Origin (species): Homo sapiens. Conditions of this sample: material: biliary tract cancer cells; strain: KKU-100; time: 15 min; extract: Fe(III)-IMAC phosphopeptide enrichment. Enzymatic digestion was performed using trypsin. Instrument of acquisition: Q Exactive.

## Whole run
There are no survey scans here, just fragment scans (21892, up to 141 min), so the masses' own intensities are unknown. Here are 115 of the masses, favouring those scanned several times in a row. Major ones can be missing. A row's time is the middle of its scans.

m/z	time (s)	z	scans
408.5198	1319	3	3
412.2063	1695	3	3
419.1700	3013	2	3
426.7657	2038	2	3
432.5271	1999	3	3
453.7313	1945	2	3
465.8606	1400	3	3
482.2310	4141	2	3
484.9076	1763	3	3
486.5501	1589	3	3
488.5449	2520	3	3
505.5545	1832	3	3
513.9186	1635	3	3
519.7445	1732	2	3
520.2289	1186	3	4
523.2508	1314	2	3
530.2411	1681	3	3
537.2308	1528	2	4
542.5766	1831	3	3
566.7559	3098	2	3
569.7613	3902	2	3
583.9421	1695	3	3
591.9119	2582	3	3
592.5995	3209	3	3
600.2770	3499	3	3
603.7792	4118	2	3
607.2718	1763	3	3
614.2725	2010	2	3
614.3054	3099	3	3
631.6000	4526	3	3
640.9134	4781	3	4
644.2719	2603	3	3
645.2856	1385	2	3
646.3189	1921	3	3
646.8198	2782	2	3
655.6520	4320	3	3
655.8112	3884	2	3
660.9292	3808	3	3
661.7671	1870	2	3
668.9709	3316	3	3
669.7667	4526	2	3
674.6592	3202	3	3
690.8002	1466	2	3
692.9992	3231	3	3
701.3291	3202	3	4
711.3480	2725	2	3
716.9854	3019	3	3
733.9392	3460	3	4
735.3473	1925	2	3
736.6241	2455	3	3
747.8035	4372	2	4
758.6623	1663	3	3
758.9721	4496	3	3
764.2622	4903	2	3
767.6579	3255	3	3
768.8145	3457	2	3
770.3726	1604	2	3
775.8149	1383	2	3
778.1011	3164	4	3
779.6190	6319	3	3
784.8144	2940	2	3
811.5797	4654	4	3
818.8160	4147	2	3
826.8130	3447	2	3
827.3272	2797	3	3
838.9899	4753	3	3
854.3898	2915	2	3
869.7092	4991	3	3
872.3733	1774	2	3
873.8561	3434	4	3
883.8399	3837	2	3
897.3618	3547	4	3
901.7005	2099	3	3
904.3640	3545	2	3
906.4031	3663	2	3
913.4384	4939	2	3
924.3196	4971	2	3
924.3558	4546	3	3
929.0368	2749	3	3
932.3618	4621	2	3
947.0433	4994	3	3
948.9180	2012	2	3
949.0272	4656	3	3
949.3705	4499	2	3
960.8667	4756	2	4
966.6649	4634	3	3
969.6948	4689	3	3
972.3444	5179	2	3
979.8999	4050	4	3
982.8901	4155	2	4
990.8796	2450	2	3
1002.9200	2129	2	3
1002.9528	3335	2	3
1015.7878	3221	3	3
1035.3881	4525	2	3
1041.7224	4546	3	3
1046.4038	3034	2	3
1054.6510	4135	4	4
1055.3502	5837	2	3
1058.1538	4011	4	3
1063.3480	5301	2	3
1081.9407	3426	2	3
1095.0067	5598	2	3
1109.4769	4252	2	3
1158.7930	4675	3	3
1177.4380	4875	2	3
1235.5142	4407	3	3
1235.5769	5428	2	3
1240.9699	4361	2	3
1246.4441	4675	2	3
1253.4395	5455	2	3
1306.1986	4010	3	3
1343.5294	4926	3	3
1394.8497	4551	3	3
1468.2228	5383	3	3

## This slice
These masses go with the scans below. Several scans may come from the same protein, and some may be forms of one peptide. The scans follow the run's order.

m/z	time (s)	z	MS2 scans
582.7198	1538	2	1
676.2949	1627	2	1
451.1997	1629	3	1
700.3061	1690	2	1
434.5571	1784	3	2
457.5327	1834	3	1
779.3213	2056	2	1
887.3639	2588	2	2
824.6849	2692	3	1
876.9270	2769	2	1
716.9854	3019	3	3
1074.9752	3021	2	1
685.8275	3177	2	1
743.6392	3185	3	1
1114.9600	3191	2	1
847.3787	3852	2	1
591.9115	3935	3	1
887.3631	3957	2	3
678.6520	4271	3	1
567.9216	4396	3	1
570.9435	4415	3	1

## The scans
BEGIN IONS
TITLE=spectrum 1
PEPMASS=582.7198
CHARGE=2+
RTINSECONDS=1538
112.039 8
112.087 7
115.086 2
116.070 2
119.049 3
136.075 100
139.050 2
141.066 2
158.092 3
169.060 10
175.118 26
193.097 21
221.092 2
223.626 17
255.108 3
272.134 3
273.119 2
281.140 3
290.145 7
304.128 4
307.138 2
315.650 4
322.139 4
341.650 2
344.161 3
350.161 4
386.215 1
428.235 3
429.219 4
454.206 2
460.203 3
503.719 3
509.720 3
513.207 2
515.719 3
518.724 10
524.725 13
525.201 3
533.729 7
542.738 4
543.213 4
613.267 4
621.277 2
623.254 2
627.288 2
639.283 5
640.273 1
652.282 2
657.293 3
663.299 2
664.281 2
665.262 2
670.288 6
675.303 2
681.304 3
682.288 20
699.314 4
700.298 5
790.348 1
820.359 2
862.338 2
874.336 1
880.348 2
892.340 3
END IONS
Annotation: immonium R-NH3 (112.087) | immonium Y (136.075) | y1-NH3 (158.092) | b2-H2O (169.060) | y1 (175.118) | internal GY-CO (193.097) | internal GY (221.092) | y2-H2O (272.134) | y2-NH3 (273.119) | y4++ (281.140) | y2 (290.145) | y5-H3PO4++ (315.650) | a3 (322.139) | y3-H2O (428.235) | y3-NH3 (429.219) | parent-H3PO4++ (533.729) | b8-H3PO4 (892.340)
Proposed peptides:
1. (+42.01)-SGYSS(+79.97)DRDR, 90%
2. (+42.01)-SGYS(+79.97)SDRDR, 5%
Localization is not certain.
From: Probable ATP-dependent RNA helicase DDX5 (DDX5, P17844)

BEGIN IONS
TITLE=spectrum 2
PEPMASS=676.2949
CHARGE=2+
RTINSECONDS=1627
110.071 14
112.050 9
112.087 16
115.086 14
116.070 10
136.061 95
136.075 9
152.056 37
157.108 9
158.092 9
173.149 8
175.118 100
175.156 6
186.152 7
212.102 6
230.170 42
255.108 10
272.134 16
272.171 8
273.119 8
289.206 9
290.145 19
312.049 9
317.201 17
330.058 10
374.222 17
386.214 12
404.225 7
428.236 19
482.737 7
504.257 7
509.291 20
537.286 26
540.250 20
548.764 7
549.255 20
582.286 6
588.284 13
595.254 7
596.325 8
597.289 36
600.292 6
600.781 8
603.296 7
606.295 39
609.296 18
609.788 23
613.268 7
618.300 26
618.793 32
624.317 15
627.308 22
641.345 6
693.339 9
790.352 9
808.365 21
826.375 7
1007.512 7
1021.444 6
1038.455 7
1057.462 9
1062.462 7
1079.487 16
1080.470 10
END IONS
Annotation: immonium R-NH3 (112.087) | immonium Y (136.075) | y1-H2O (157.108) | y1-NH3 (158.092) | y1 (175.118) | whole tag (230.170) | y2-H2O (272.134) | y2-NH3 (273.119) | a1 (289.206) | y2 (290.145) | b1 (317.201) | b2 (374.222) | y3-H2O (428.236) | b7-H3PO4++ (482.737) | a3 (509.291) | b3 (537.286) | b8-H3PO4++ (540.250) | a4 (596.325) | b4 (624.317) | parent-H3PO4++ (627.308) | b5-H3PO4 (693.339) | b6-H3PO4 (808.365) | b8-H3PO4 (1079.487)
Proposed peptides:
1. (+229.16)-SGYSS(+79.97)DRDR, 95%
From: Probable ATP-dependent RNA helicase DDX5 (DDX5, P17844)

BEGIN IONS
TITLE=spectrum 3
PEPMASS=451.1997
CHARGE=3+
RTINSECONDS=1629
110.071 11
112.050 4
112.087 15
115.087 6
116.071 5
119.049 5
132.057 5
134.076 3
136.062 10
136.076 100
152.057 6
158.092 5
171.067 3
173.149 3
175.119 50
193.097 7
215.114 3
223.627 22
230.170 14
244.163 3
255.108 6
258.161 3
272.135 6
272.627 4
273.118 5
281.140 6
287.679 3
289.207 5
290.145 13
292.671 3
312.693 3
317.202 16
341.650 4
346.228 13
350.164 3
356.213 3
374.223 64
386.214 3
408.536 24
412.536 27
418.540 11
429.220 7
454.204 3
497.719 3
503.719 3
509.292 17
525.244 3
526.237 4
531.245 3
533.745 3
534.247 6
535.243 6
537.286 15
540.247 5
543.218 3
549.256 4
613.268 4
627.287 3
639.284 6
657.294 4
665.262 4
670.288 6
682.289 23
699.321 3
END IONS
The same neutral mass as scan 2, in a different charge state and at about the same time. Recurring here: that scan's b1, b2, b3, y1 and y2.
Annotation: immonium R-NH3 (112.087) | immonium Y (136.076) | y1-NH3 (158.092) | y1 (175.119) | y3-NH3++ (215.114) | y3++ (223.627) | whole tag (230.170) | y2-H2O (272.135) | y4-NH3++ (272.627) | y2-NH3 (273.118) | y4++ (281.140) | a1 (289.207) | y2 (290.145) | b1 (317.202) | a2 (346.228) | b2-H2O (356.213) | b2 (374.223) | parent-H3PO4+++ (418.540) | y3-NH3 (429.220) | a3 (509.292) | b3 (537.286) | b8-H3PO4++ (540.247)
Proposed peptides:
1. (+229.16)-SGYSS(+79.97)DRDR, 70%
2. (+229.16)-SGYS(+79.97)SDRDR, 30%
Localization is not certain.
From: Probable ATP-dependent RNA helicase DDX5 (DDX5, P17844)

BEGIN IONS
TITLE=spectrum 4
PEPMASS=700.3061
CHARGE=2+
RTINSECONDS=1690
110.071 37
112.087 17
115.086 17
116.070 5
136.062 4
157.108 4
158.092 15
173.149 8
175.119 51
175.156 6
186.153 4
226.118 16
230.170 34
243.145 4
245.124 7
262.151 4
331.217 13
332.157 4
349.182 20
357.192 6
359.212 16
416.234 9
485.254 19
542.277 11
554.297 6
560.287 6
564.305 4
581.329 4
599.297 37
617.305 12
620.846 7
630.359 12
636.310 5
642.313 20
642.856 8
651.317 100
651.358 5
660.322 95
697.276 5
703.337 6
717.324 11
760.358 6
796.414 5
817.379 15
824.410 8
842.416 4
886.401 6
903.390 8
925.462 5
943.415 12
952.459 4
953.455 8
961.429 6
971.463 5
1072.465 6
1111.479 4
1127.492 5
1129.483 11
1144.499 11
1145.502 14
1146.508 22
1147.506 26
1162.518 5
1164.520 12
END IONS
Annotation: immonium R-NH3 (112.087) | y1-H2O (157.108) | y1-NH3 (158.092) | y1 (175.119) | internal PQ (226.118) | whole tag (230.170) | y2-NH3 (245.124) | y2 (262.151) | a1 (331.217) | y3-NH3 (332.157) | y3 (349.182) | b1 (359.212) | b2 (416.234) | b3-H3PO4 (485.254) | b4-H3PO4 (542.277) | b5-H3PO4 (599.297) | parent-H3PO4++ (651.317) | b5 (697.276) | y6 (703.337) | y7 (760.358) | y8 (817.379) | b7-H3PO4 (824.410) | y9-H3PO4 (886.401) | y10-H3PO4 (943.415) | b8-H3PO4 (953.455)
Proposed peptides:
1. (+229.16)-EGS(+79.97)GGPQESSR, 99%
From: Serine/threonine-protein kinase PAK 4 (PAK4, O96013)

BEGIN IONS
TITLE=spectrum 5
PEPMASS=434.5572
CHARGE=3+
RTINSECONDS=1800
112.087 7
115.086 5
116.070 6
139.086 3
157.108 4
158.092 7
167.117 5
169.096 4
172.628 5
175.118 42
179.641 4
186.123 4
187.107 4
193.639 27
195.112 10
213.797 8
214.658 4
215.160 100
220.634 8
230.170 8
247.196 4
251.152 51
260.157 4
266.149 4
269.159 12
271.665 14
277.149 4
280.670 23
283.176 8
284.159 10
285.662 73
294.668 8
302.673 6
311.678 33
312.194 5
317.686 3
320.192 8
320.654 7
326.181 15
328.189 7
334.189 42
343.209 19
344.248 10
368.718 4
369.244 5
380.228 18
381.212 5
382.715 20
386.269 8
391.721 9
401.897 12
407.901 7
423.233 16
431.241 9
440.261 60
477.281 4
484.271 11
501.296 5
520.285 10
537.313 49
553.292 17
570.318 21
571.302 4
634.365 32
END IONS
Annotation: immonium R-NH3 (112.087) | y1-H2O (157.108) | y1-NH3 (158.092) | internal PP-CO (167.117) | internal PA (169.096) | y1 (175.118) | b1++ (193.639) | internal PP (195.112) | y4++ (220.634) | whole tag (230.170) | b2++ (251.152) | internal PPA (266.149) | y5++ (269.159) | b3-H3PO4++ (285.662) | y6++ (317.686) | y3-NH3 (326.181) | b4-H3PO4++ (334.189) | y3 (343.209) | b5-H3PO4++ (382.715) | b1 (386.269) | parent-H3PO4+++ (401.897) | y4-NH3 (423.233) | b6-H3PO4++ (431.241) | y4 (440.261) | b2-NH3 (484.271) | b2 (501.296) | y5-NH3 (520.285) | y5 (537.313) | b3-H3PO4 (570.318) | y6 (634.365)
Proposed peptides:
1. (+229.16)-RDS(+79.97)PPPPAR, 99%
From: Serine/threonine-protein kinase PAK 4 (PAK4, O96013)

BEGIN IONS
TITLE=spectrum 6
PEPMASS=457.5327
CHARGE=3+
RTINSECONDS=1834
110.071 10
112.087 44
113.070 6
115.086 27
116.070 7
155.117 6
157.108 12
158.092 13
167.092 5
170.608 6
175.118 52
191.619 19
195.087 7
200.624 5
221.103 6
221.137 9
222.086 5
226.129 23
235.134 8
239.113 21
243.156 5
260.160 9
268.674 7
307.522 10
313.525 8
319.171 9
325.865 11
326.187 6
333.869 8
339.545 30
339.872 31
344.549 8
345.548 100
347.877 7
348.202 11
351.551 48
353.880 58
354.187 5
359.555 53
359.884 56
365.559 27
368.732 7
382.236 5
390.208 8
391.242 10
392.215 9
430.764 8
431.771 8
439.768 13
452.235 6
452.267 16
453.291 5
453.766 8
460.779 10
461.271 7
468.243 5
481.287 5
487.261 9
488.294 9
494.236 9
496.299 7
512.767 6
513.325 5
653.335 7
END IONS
Annotation: -
Proposed peptides: no peptide assigned

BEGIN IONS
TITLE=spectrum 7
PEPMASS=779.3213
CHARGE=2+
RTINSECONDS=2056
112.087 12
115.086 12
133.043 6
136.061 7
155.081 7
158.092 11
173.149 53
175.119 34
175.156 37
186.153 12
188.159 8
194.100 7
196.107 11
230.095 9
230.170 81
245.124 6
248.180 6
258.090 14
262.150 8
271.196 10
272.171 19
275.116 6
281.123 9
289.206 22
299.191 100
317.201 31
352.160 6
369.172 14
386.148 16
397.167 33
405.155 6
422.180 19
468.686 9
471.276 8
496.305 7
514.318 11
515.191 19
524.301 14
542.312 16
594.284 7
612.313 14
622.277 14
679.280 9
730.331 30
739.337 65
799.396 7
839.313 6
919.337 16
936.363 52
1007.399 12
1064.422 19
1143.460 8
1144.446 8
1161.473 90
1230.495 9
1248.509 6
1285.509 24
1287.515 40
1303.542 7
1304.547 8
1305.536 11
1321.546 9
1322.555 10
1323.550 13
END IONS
Annotation: immonium R-NH3 (112.087) | immonium C(cam) (133.043) | y1-NH3 (158.092) | y1 (175.119) | whole tag (230.170) | y2-NH3 (245.124) | y2 (262.150) | a1 (369.172) | internal PC(+57.02)Q (386.148) | b1 (397.167) | y3-NH3 (405.155) | y3 (422.180) | y7++ (468.686) | internal PC(+57.02)QE (515.191) | b4-H3PO4 (524.301) | a4 (594.284) | b4 (622.277) | y5 (679.280) | parent-H3PO4++ (730.331) | y6 (839.313) | y7-NH3 (919.337) | y7 (936.363) | y8 (1007.399) | y9 (1064.422) | y10-H2O (1143.460) | y10-NH3 (1144.446) | y10 (1161.473)
Proposed peptides:
1. (+229.16)-S(+79.97)PGAPC(+57.02)QEC(+57.02)SR, 99%
From: E3 ubiquitin-protein ligase RNF216 (RNF216, Q9NWF9)

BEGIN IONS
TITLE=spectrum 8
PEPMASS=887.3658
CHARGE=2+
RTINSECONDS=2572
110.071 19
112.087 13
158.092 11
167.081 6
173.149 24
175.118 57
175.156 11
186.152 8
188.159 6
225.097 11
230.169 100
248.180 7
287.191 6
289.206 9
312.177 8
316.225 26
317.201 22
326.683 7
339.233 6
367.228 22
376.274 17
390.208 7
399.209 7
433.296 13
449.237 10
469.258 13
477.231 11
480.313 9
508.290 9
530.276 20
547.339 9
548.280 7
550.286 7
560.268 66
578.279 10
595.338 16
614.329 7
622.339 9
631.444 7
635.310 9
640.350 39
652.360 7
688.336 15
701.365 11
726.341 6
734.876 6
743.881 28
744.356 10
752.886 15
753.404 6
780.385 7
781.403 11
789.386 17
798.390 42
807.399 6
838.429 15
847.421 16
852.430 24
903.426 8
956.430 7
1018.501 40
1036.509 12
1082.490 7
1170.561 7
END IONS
Annotation: immonium H (110.071) | immonium R-NH3 (112.087) | y1-NH3 (158.092) | y1 (175.118) | whole tag (230.169) | a1 (289.206) | y2 (312.177) | b1 (317.201) | y3 (399.209) | a2 (449.237) | b2 (477.231) | b3-H3PO4 (560.268) | y5-H2O (622.339) | y5 (640.350) | y7 (852.430) | y9-H3PO4 (1018.501)
Proposed peptides:
1. (+229.16)-SC(+57.02)T(+79.97)PS(+79.97)PDQISHR, 99%
From: Zinc finger CCCH-type antiviral protein 1 (ZC3HAV1, Q7Z2W4)

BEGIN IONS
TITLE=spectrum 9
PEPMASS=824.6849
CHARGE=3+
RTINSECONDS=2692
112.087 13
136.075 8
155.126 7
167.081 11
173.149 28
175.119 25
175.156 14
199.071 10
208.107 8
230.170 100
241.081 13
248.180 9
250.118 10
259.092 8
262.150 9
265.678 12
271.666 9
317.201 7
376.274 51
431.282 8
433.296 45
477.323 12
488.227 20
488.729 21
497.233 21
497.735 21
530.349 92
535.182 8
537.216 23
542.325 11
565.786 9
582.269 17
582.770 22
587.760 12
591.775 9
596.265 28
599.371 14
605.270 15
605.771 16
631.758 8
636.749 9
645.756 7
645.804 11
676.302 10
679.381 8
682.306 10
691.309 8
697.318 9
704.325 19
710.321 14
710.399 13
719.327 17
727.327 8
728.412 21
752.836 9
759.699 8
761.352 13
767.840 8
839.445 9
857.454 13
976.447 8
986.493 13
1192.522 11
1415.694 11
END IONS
Annotation: immonium R-NH3 (112.087) | whole tag (230.170) | y3++ (265.678) | b3-H3PO4++ (271.666) | b1 (317.201) | y1 (376.274) | y2 (433.296) | b7-H3PO4++ (488.227) | b7-H3PO4++ isotope (488.729) | y3 (530.349) | b7++ (537.216) | b3-H3PO4 (542.325) | b9-H3PO4++ (596.265) | y4-H3PO4 (599.371) | b10-H3PO4++ (645.804) | y10-H2O++ (691.309) | b11-H3PO4++ (710.321) | y5-H3PO4 (728.412) | y6-H3PO4 (857.454) | y7-H3PO4 (986.493)
Proposed peptides:
1. (+229.16)-SRS(+79.97)TC(+57.02)GDSEVEEES(+79.97)PGK(+229.16), 90%
From: Bromodomain-containing protein 1 (BRD1, O95696)

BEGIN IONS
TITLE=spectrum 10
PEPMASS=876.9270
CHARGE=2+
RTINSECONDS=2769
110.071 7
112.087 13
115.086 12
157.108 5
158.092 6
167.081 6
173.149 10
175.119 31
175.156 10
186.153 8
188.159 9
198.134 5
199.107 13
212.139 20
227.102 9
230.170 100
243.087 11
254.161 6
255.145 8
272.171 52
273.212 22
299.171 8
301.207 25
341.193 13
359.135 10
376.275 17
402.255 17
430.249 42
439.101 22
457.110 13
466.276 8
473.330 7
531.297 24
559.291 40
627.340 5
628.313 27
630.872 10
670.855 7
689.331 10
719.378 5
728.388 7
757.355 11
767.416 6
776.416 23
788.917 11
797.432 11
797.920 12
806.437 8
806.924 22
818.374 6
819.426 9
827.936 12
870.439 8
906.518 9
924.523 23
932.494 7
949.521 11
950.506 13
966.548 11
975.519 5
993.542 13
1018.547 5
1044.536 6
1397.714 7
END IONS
Annotation: immonium R-NH3 (112.087) | y1-H2O (157.108) | y1-NH3 (158.092) | y1 (175.119) | whole tag (230.170) | a1 (273.212) | b1 (301.207) | y3 (402.255) | y4 (531.297) | parent-H3PO4++ (827.936)
Proposed peptides:
1. (+229.16)-AS(+79.97)VAAQQQEEARR, 45%
2. (+229.16)-AELEGAGERGS(+79.97)GGPR at M+1, 5%
The evidence is split between these peptides.
From: E3 ubiquitin-protein ligase ZNF598 (ZNF598, Q86UK7), if the peptide is right

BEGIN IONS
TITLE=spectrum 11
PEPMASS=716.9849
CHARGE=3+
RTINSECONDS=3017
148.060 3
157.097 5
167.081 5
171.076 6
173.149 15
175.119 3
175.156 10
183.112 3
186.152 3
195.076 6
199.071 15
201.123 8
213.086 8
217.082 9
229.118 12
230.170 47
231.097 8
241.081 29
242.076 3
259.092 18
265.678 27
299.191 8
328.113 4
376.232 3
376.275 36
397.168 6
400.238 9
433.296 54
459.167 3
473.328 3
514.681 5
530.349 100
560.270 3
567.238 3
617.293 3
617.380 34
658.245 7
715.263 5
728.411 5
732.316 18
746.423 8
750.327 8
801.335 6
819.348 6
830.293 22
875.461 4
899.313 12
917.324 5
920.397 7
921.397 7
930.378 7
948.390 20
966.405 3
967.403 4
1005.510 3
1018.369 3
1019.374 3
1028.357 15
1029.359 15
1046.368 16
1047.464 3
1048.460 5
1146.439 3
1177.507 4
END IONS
Against scan 9, the neutral mass is about 323.10 Da lighter. Shared peaks include that scan's y1, y2, y3 and y3++.
Annotation: internal SE-H2O (199.071) | internal EV-CO (201.123) | internal SE (217.082) | internal EV (229.118) | whole tag (230.170) | internal EE-CO (231.097) | internal EE-H2O (241.081) | internal EE (259.092) | y3++ (265.678) | y1 (376.275) | b1 (397.168) | b2-H3PO4 (400.238) | y2 (433.296) | y3 (530.349) | b3-H3PO4 (560.270) | b4-H3PO4 (617.293) | y4 (617.380) | b3 (658.245) | b4 (715.263) | y5-H2O (728.411) | b5-H3PO4 (732.316) | y5 (746.423) | b6-H3PO4 (819.348) | b5 (830.293) | y6 (875.461) | b6-H2O (899.313) | b6 (917.324) | b7-H3PO4 (948.390) | a7 (1018.369) | a7 isotope (1019.374) | b7-H2O (1028.357) | b7-H2O isotope (1029.359) | b7 (1046.368) | b8-H3PO4 (1047.464)
Proposed peptides:
1. (+229.16)-S(+79.97)TC(+57.02)GDSEVEEESPGK(+229.16), 90%
2. (+229.16)-ST(+79.97)C(+57.02)GDSEVEEESPGK(+229.16), 5%
Localization is not certain.
From: Bromodomain-containing protein 1 (BRD1, O95696)

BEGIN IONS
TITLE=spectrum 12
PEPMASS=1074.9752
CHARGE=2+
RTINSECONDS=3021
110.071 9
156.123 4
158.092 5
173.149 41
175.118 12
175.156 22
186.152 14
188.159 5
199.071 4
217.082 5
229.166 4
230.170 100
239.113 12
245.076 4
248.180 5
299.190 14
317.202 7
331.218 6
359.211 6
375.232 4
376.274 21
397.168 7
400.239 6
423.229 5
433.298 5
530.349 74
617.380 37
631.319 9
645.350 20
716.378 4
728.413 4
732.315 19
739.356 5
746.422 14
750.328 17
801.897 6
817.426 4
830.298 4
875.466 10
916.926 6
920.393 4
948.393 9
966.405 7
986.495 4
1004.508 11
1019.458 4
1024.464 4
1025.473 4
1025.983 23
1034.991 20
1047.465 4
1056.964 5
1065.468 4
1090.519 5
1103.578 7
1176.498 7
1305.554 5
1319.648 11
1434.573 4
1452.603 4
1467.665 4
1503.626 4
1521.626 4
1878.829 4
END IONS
Same neutral mass as scan 11, at another charge and at about the same time. The peaks in common include scan 11's b1, b5, y1, y2, y3, y4, y5 and y6.
Annotation: internal SE-H2O (199.071) | internal SE (217.082) | whole tag (230.170) | y1 (376.274) | b1 (397.168) | b2-H3PO4 (400.239) | y2 (433.298) | y3 (530.349) | y4 (617.380) | y5-H2O (728.413) | b5-H3PO4 (732.315) | y5 (746.422) | b5 (830.298) | y6 (875.466) | b7-H3PO4 (948.393) | y7-H2O (986.495) | y7 (1004.508) | parent-H3PO4++ (1025.983) | b8-H3PO4 (1047.465) | y8 (1103.578) | b9-H3PO4 (1176.498) | b10-H3PO4 (1305.554) | y10 (1319.648) | b11-H3PO4 (1434.573) | b12-H3PO4 (1521.626)
Proposed peptides:
1. (+229.16)-S(+79.97)TC(+57.02)GDSEVEEESPGK(+229.16), 85%
2. (+229.16)-ST(+79.97)C(+57.02)GDSEVEEESPGK(+229.16), 10%
Localization is not certain.
From: Bromodomain-containing protein 1 (BRD1, O95696)

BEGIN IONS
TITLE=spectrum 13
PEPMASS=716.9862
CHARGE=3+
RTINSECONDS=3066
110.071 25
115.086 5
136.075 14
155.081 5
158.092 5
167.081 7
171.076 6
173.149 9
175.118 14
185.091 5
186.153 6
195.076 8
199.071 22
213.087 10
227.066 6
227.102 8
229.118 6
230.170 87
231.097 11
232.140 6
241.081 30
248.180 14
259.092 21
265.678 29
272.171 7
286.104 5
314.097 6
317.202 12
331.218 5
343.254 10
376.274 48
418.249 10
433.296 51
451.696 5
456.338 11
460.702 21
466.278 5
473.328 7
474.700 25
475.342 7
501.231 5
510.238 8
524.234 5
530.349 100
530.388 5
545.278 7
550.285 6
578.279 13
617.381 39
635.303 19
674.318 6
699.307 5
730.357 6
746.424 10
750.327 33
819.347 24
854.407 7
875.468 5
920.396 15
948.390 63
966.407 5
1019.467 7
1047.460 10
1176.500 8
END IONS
Same neutral mass as scan 12, in a different charge state. A modification may sit on another residue here, which would move the fragments between the two sites. The peaks in common include that scan's y1, y2, y3, y4, y5 and y6.
Annotation: internal PG (155.081) | internal SP-H2O (167.081) | internal SP (185.091) | internal EV (229.118) | whole tag (230.170) | internal EE-CO (231.097) | internal EE-H2O (241.081) | internal EE (259.092) | y3++ (265.678) | b1 (317.202) | y1 (376.274) | b2 (418.249) | y2 (433.296) | y3 (530.349) | a3 (550.285) | b3 (578.279) | y4 (617.381) | b4 (635.303) | y5 (746.424) | b5 (750.327) | b6-H3PO4 (819.347) | y6 (875.468) | b7-H3PO4 (948.390) | b8-H3PO4 (1047.460) | b9-H3PO4 (1176.500)
Proposed peptides:
1. (+229.16)-STC(+57.02)GDS(+79.97)EVEEESPGK(+229.16), 99%
From: Bromodomain-containing protein 1 (BRD1, O95696)

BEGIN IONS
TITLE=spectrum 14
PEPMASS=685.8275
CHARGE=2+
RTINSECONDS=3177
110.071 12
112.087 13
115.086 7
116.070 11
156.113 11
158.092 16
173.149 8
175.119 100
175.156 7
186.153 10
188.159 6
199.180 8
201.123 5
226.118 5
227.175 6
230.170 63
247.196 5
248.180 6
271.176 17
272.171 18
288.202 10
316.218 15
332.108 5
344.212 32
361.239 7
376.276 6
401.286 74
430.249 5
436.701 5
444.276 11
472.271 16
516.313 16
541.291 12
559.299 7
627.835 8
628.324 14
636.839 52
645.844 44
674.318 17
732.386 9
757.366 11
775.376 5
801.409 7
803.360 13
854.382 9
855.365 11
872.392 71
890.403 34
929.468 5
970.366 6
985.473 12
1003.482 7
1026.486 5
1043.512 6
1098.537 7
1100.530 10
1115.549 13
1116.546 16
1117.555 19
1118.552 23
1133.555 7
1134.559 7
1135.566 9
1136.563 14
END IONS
Annotation: immonium R-NH3 (112.087) | y1-NH3 (158.092) | y1 (175.119) | internal IL-CO (199.180) | internal IL (227.175) | whole tag (230.170) | y2-NH3 (271.176) | y2 (288.202) | a1 (316.218) | internal SED (332.108) | b1 (344.212) | y3 (401.286) | a2 (444.276) | b2 (472.271) | y4 (516.313) | b3-H3PO4 (541.291) | b4-H3PO4 (628.324) | parent-H3PO4++ (636.839) | y6 (732.386) | b5-H3PO4 (757.366) | y7-H3PO4 (801.409) | b6-H3PO4 (872.392) | y8-H3PO4 (929.468) | b6 (970.366) | b7-H3PO4 (985.473)
Proposed peptides:
1. (+229.16)-NQS(+79.97)SEDILR, 75%
2. (+229.16)-NQSS(+79.97)EDILR, 25%
Localization is not certain.
From: Apoptosis-stimulating of p53 protein 2 (TP53BP2, Q13625)

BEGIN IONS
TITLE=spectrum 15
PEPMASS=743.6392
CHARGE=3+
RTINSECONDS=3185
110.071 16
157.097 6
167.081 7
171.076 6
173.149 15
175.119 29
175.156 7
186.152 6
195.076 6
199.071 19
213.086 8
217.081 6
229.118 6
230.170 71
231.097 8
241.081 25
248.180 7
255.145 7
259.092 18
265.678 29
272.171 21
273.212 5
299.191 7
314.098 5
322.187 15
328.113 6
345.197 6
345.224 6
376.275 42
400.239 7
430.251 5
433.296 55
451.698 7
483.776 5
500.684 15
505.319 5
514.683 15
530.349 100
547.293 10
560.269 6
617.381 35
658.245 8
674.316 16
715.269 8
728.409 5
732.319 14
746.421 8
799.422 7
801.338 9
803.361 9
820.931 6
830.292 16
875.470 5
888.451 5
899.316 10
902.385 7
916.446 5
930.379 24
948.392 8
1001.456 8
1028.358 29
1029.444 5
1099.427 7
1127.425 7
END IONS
Against scan 13, the neutral mass is about 79.96 Da heavier. Recurring here: scan 13's y1, y2, y3, y3++, y4, y5 and y6. Moved by the same mass: that scan's b3 to 658.245, b4 to 715.269, b5 to 830.292.
Annotation: internal ES-H2O (199.071) | internal ES (217.081) | internal EV (229.118) | whole tag (230.170) | internal EE-CO (231.097) | internal EE-H2O (241.081) | internal EE (259.092) | y3++ (265.678) | y1 (376.275) | b2-H3PO4 (400.239) | y2 (433.296) | y3 (530.349) | b3-H3PO4 (560.269) | y4 (617.381) | b3 (658.245) | b4 (715.269) | y5-H2O (728.409) | b5-H3PO4 (732.319) | y5 (746.421) | b5 (830.292) | y6 (875.470) | b6-H3PO4 (899.316) | b7-H3PO4 (1028.358) | b8-H3PO4 (1127.425)
Proposed peptides:
1. (+229.16)-S(+79.97)TC(+57.02)GDS(+79.97)EVEEESPGK(+229.16), 75%
2. (+229.16)-ST(+79.97)C(+57.02)GDS(+79.97)EVEEESPGK(+229.16), 20%
Localization is not certain.
From: Bromodomain-containing protein 1 (BRD1, O95696)

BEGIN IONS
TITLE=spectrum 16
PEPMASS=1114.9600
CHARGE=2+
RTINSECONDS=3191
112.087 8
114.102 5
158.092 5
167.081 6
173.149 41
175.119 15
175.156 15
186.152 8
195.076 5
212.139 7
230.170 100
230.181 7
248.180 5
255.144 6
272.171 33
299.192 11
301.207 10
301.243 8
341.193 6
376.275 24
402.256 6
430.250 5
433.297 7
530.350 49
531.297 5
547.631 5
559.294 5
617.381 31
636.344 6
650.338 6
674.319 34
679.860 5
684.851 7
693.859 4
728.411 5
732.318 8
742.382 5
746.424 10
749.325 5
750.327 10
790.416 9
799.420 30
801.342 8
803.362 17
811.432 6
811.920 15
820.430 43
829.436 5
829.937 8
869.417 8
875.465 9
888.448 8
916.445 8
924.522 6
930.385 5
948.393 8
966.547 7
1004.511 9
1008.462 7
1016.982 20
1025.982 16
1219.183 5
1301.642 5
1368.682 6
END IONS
Against scan 13, this peptide measures about 79.97 Da heavier. Recurring here: scan 13's y1, y2, y3, y4, y5 and y6.
Annotation: whole tag (230.170) | y1 (376.275) | y2 (433.297) | y3 (530.350) | y4 (617.381) | y5-H2O (728.411) | b5-H3PO4 (732.318) | y5 (746.424) | y6 (875.465) | y7 (1004.511) | y10-H3PO4 (1301.642)
Proposed peptides:
1. (+229.16)-S(+79.97)TC(+57.02)GDS(+79.97)EVEEESPGK(+229.16), 85%
2. (+229.16)-ST(+79.97)C(+57.02)GDS(+79.97)EVEEESPGK(+229.16), 10%
Localization is not certain.
From: Bromodomain-containing protein 1 (BRD1, O95696)

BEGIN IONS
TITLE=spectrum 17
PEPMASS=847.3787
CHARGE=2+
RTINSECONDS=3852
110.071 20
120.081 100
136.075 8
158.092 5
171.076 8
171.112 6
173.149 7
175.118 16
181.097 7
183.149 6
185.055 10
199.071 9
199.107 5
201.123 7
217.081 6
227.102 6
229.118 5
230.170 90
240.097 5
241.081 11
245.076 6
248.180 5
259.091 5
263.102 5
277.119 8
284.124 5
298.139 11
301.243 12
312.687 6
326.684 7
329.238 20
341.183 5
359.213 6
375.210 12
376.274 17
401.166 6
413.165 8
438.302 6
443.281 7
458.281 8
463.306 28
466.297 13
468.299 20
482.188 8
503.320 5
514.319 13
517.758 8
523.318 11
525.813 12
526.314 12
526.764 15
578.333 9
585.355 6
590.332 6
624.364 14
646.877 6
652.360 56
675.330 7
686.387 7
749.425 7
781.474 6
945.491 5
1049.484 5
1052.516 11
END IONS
Annotation: immonium H (110.071) | y2-H2O (229.118) | whole tag (230.170) | internal GEP (284.124) | a1 (301.243) | b1 (329.238) | internal PTSD (401.166) | a2 (438.302) | b2 (466.297) | b8-H2O++ (517.758) | b3 (523.318) | b8++ (526.764) | a4 (624.364) | b4 (652.360) | b11-H3PO4++ (675.330) | b8 (1052.516)
Proposed peptides:
1. (+229.16)-VHGEPTSDLS(+79.97)DID, 95%
From: Bromodomain-containing protein 1 (BRD1, O95696)

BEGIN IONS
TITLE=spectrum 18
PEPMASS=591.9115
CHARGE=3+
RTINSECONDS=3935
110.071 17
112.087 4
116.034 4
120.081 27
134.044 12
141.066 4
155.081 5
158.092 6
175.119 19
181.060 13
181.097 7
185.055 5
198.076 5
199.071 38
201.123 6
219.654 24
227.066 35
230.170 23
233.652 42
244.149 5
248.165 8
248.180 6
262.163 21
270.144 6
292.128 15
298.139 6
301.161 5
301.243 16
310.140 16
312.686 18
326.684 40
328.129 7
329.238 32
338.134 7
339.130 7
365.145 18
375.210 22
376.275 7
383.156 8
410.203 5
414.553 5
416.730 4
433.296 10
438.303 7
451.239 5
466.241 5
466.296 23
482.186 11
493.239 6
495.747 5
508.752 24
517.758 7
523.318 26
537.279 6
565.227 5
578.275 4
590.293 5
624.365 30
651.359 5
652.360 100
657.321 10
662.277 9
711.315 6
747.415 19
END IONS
Relative to scan 17, the neutral mass is about 79.97 Da heavier. Recurring here: scan 17's b1, b2, b3 and b4.
Annotation: immonium H (110.071) | y1-H2O (116.034) | y1 (134.044) | whole tag (230.170) | b2++ (233.652) | b3++ (262.163) | a1 (301.243) | b4++ (326.684) | b1 (329.238) | b5++ (375.210) | b6-H3PO4++ (416.730) | a2 (438.303) | b2 (466.296) | b8-H3PO4++ (517.758) | b3 (523.318) | a4 (624.365) | b4 (652.360)
Proposed peptides:
1. (+229.16)-VHGEPT(+79.97)SDLS(+79.97)DID, 65%
2. (+229.16)-VHGEPTS(+79.97)DLS(+79.97)DID, 25%
3. (+229.16)-VHGEPT(+79.97)S(+79.97)DLSDID, 5%
Localization is not certain.
From: Bromodomain-containing protein 1 (BRD1, O95696)

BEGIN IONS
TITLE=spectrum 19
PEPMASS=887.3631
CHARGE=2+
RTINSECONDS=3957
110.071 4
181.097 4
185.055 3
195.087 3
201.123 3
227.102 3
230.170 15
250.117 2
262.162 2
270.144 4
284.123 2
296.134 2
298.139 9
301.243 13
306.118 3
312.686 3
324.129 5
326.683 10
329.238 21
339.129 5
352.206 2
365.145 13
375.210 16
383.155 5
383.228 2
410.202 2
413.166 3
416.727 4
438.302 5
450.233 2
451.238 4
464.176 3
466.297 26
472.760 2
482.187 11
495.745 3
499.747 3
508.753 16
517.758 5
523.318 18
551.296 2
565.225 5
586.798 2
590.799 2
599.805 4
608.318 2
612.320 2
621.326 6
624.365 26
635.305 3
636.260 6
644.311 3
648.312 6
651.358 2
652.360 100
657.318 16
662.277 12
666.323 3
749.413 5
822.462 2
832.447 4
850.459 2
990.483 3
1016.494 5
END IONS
Against scan 17, the neutral mass is about 79.97 Da heavier. Recurring here: scan 17's b1, b2, b3 and b4.
Annotation: immonium H (110.071) | internal HG (195.087) | internal EP (227.102) | whole tag (230.170) | internal GEP (284.123) | a1 (301.243) | internal HGE-H2O (306.118) | internal HGE (324.129) | b1 (329.238) | b6-H2O++ (416.727) | a2 (438.302) | b2 (466.297) | b8-H3PO4++ (517.758) | b3 (523.318) | a4 (624.365) | b4 (652.360) | b5 (749.413) | a6 (822.462) | b6-H2O (832.447) | b6 (850.459)
Proposed peptides:
1. (+229.16)-VHGEPTS(+79.97)DLS(+79.97)DID, 80%
2. (+229.16)-VHGEPT(+79.97)SDLS(+79.97)DID, 20%
Localization is not certain.
From: Bromodomain-containing protein 1 (BRD1, O95696)

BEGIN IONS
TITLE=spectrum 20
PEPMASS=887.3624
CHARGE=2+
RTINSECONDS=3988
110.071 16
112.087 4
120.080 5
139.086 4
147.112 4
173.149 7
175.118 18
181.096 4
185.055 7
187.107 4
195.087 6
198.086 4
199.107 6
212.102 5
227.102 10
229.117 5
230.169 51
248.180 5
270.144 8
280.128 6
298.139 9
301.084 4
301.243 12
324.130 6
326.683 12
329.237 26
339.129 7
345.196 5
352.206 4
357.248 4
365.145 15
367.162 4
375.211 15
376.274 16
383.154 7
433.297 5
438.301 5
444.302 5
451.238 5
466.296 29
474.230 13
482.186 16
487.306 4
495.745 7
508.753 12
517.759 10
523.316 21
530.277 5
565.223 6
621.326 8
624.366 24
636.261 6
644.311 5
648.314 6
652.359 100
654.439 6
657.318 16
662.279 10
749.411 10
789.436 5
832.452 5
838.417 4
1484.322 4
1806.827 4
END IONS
Compared with scan 17, the neutral mass is about 79.97 Da heavier. The peaks in common include scan 17's b1, b2, b3 and b4.
Annotation: immonium H (110.071) | y2-H2O (229.117) | whole tag (230.169) | a1 (301.243) | internal HGE (324.130) | b1 (329.237) | a2 (438.301) | b2 (466.296) | b8-H3PO4++ (517.759) | b3 (523.316) | a4 (624.366) | b4 (652.359) | b5 (749.411) | b6-H3PO4 (832.452)
Proposed peptides:
1. (+229.16)-VHGEPT(+79.97)SDLS(+79.97)DID, 50%
2. (+229.16)-VHGEPTS(+79.97)DLS(+79.97)DID, 45%
Localization is not certain.
From: Bromodomain-containing protein 1 (BRD1, O95696)

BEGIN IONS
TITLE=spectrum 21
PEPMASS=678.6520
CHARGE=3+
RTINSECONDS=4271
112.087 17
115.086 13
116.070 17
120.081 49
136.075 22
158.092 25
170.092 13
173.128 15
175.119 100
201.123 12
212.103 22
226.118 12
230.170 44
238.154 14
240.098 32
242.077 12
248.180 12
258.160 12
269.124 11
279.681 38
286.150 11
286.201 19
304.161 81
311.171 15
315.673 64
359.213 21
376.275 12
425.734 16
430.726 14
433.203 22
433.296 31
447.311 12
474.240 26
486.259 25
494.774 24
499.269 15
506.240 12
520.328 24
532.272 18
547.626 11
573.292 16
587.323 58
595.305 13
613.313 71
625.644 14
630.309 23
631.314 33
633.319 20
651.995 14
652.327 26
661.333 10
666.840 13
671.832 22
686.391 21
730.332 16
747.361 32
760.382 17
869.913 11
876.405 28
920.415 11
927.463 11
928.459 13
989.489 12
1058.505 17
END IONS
Annotation: immonium R-NH3 (112.087) | immonium F (120.081) | y1-NH3 (158.092) | internal SL-CO (173.128) | y1 (175.119) | internal SL (201.123) | whole tag (230.170) | b2++ (258.160) | y2-H2O (286.150) | y2 (304.161) | b3++ (315.673) | b1 (359.213) | b5-H3PO4++ (430.726) | y3 (433.203) | b6-H3PO4++ (474.240) | y4 (532.272) | b8-H3PO4++ (595.305) | b3-NH3 (613.313) | y5 (633.319) | b9-H3PO4++ (652.327) | y6-NH3 (730.332) | y6 (747.361) | b4-NH3 (760.382) | y7 (876.405) | y8 (989.489) | y9-H2O (1058.505)
Proposed peptides:
1. (+229.16)-ERDFT(+79.97)SLENTVEER, 60%
2. (+229.16)-ERDFTS(+79.97)LENTVEER, 40%
Localization is not certain.
From: Cytoskeleton-associated protein 4 (CKAP4, Q07065)

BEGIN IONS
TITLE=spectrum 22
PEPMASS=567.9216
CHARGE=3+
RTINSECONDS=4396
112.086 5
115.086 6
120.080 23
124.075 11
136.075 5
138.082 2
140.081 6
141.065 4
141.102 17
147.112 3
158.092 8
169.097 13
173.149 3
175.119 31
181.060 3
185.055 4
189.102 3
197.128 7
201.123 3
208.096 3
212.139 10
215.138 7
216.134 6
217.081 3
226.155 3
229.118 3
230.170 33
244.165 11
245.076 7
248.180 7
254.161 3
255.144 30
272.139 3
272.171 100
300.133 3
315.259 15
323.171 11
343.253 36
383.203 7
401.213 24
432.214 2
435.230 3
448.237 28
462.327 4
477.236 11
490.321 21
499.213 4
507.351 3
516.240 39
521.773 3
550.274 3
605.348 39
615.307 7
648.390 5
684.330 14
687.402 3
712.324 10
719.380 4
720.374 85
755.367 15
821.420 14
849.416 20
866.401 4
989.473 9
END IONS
Annotation: immonium R-NH3 (112.086) | immonium F (120.080) | y1-NH3 (158.092) | y1 (175.119) | internal DE-CO (217.081) | whole tag (230.170) | internal DE (245.076) | y2-H2O (254.161) | y2-NH3 (255.144) | y2 (272.171) | a1 (315.259) | b1 (343.253) | y3-H2O (383.203) | y3 (401.213) | a2 (462.327) | b2 (490.321) | y4-NH3 (499.213) | y4 (516.240) | b3 (605.348) | y5 (615.307) | y6-H3PO4 (684.330) | b4 (720.374) | y7-H3PO4 (755.367) | a5 (821.420) | b5 (849.416) | b7-H3PO4 (989.473)
Proposed peptides:
1. (+229.16)-LFDDEAS(+79.97)VDEPR, 99%
From: InaD-like protein (PATJ, Q8NI35)

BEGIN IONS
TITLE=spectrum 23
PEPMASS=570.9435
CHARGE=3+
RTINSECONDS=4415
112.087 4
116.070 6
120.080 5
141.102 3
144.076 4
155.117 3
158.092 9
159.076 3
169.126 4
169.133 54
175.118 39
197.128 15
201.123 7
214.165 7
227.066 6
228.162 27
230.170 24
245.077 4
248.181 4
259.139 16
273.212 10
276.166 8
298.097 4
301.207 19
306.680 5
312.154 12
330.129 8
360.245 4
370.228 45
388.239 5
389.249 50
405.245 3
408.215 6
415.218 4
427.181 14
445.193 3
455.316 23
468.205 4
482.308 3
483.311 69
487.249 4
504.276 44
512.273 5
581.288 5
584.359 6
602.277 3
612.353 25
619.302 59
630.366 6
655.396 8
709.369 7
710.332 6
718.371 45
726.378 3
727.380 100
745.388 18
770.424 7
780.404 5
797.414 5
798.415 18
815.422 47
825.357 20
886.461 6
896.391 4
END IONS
Annotation: immonium R-NH3 (112.087) | y1-NH3 (158.092) | internal PV-CO (169.133) | y1 (175.118) | internal PV (197.128) | internal ED-H2O (227.066) | whole tag (230.170) | internal ED (245.077) | y2-NH3 (259.139) | a1 (273.212) | y2 (276.166) | b1 (301.207) | internal PVD (312.154) | internal VDD (330.129) | b2-H3PO4 (370.228) | y3 (389.249) | y7++ (408.215) | internal PVDD (427.181) | internal DDLT (445.193) | b2 (468.205) | b3-H3PO4 (483.311) | y4-NH3 (487.249) | y4 (504.276) | b3 (581.288) | y5-NH3 (602.277) | b4-H3PO4 (612.353) | y5 (619.302) | b4 (710.332) | y6 (718.371) | b5-H3PO4 (727.380) | y7-H2O (797.414) | b6-H3PO4 (798.415) | y7 (815.422) | b5 (825.357) | y8 (886.461) | b6 (896.391)
Proposed peptides:
1. (+229.16)-AS(+79.97)LEDAPVDDLTR, 99%
From: Zinc finger CCCH-type antiviral protein 1 (ZC3HAV1, Q7Z2W4)

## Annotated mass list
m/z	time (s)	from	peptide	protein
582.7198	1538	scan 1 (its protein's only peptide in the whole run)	(+42.01)-SGYSS(+79.97)DRDR (site uncertain)	DDX5 (rests on one peptide)
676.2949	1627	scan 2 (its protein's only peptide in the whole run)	(+229.16)-SGYSS(+79.97)DRDR	DDX5 (rests on one peptide)
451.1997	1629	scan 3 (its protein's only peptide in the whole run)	(+229.16)-SGYSS(+79.97)DRDR (site uncertain)	DDX5 (rests on one peptide)
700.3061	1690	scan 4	(+229.16)-EGS(+79.97)GGPQESSR	PAK4
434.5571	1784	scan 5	(+229.16)-RDS(+79.97)PPPPAR	PAK4
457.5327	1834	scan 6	unknown	-
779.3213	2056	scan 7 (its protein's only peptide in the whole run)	(+229.16)-S(+79.97)PGAPC(+57.02)QEC(+57.02)SR	RNF216 (rests on one peptide)
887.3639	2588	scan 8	(+229.16)-SC(+57.02)T(+79.97)PS(+79.97)PDQISHR	ZC3HAV1
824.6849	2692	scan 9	(+229.16)-SRS(+79.97)TC(+57.02)GDSEVEEES(+79.97)PGK(+229.16)	BRD1
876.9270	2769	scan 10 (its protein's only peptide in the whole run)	(+229.16)-AS(+79.97)VAAQQQEEARR (only a guess)	ZNF598, if the peptide is right (rests on one peptide)
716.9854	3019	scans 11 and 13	(+229.16)-STC(+57.02)GDS(+79.97)EVEEESPGK(+229.16)	BRD1
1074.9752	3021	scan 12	(+229.16)-S(+79.97)TC(+57.02)GDSEVEEESPGK(+229.16) (site uncertain)	BRD1
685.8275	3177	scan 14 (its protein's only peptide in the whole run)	(+229.16)-NQS(+79.97)SEDILR (site uncertain)	TP53BP2 (rests on one peptide)
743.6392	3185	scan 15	(+229.16)-S(+79.97)TC(+57.02)GDS(+79.97)EVEEESPGK(+229.16) (site uncertain)	BRD1
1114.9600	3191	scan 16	(+229.16)-S(+79.97)TC(+57.02)GDS(+79.97)EVEEESPGK(+229.16) (site uncertain)	BRD1
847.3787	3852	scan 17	(+229.16)-VHGEPTSDLS(+79.97)DID	BRD1
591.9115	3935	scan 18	(+229.16)-VHGEPT(+79.97)SDLS(+79.97)DID (site uncertain)	BRD1
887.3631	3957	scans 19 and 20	(+229.16)-VHGEPTS(+79.97)DLS(+79.97)DID (site uncertain)	BRD1
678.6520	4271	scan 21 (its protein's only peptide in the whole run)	(+229.16)-ERDFT(+79.97)SLENTVEER (site uncertain)	CKAP4 (rests on one peptide)
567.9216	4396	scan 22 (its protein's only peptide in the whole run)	(+229.16)-LFDDEAS(+79.97)VDEPR	PATJ (rests on one peptide)
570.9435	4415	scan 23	(+229.16)-AS(+79.97)LEDAPVDDLTR	ZC3HAV1

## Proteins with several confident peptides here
- Scans 4 and 5: 2 peptides of Serine/threonine-protein kinase PAK 4 (PAK4, O96013). These scans cover residues 102-110 and 165-175 of its 591 residues.
- Scans 8 and 23: 2 peptides of Zinc finger CCCH-type antiviral protein 1 (ZC3HAV1, Q7Z2W4). These scans cover residues 271-295 of its 902 residues.
- Scans 9, 11, 12, 13, 15, 16, 17, 18, 19 and 20: 3 peptides of Bromodomain-containing protein 1 (BRD1, O95696). These scans cover residues 801-817 and 1046-1058 of its 1058 residues.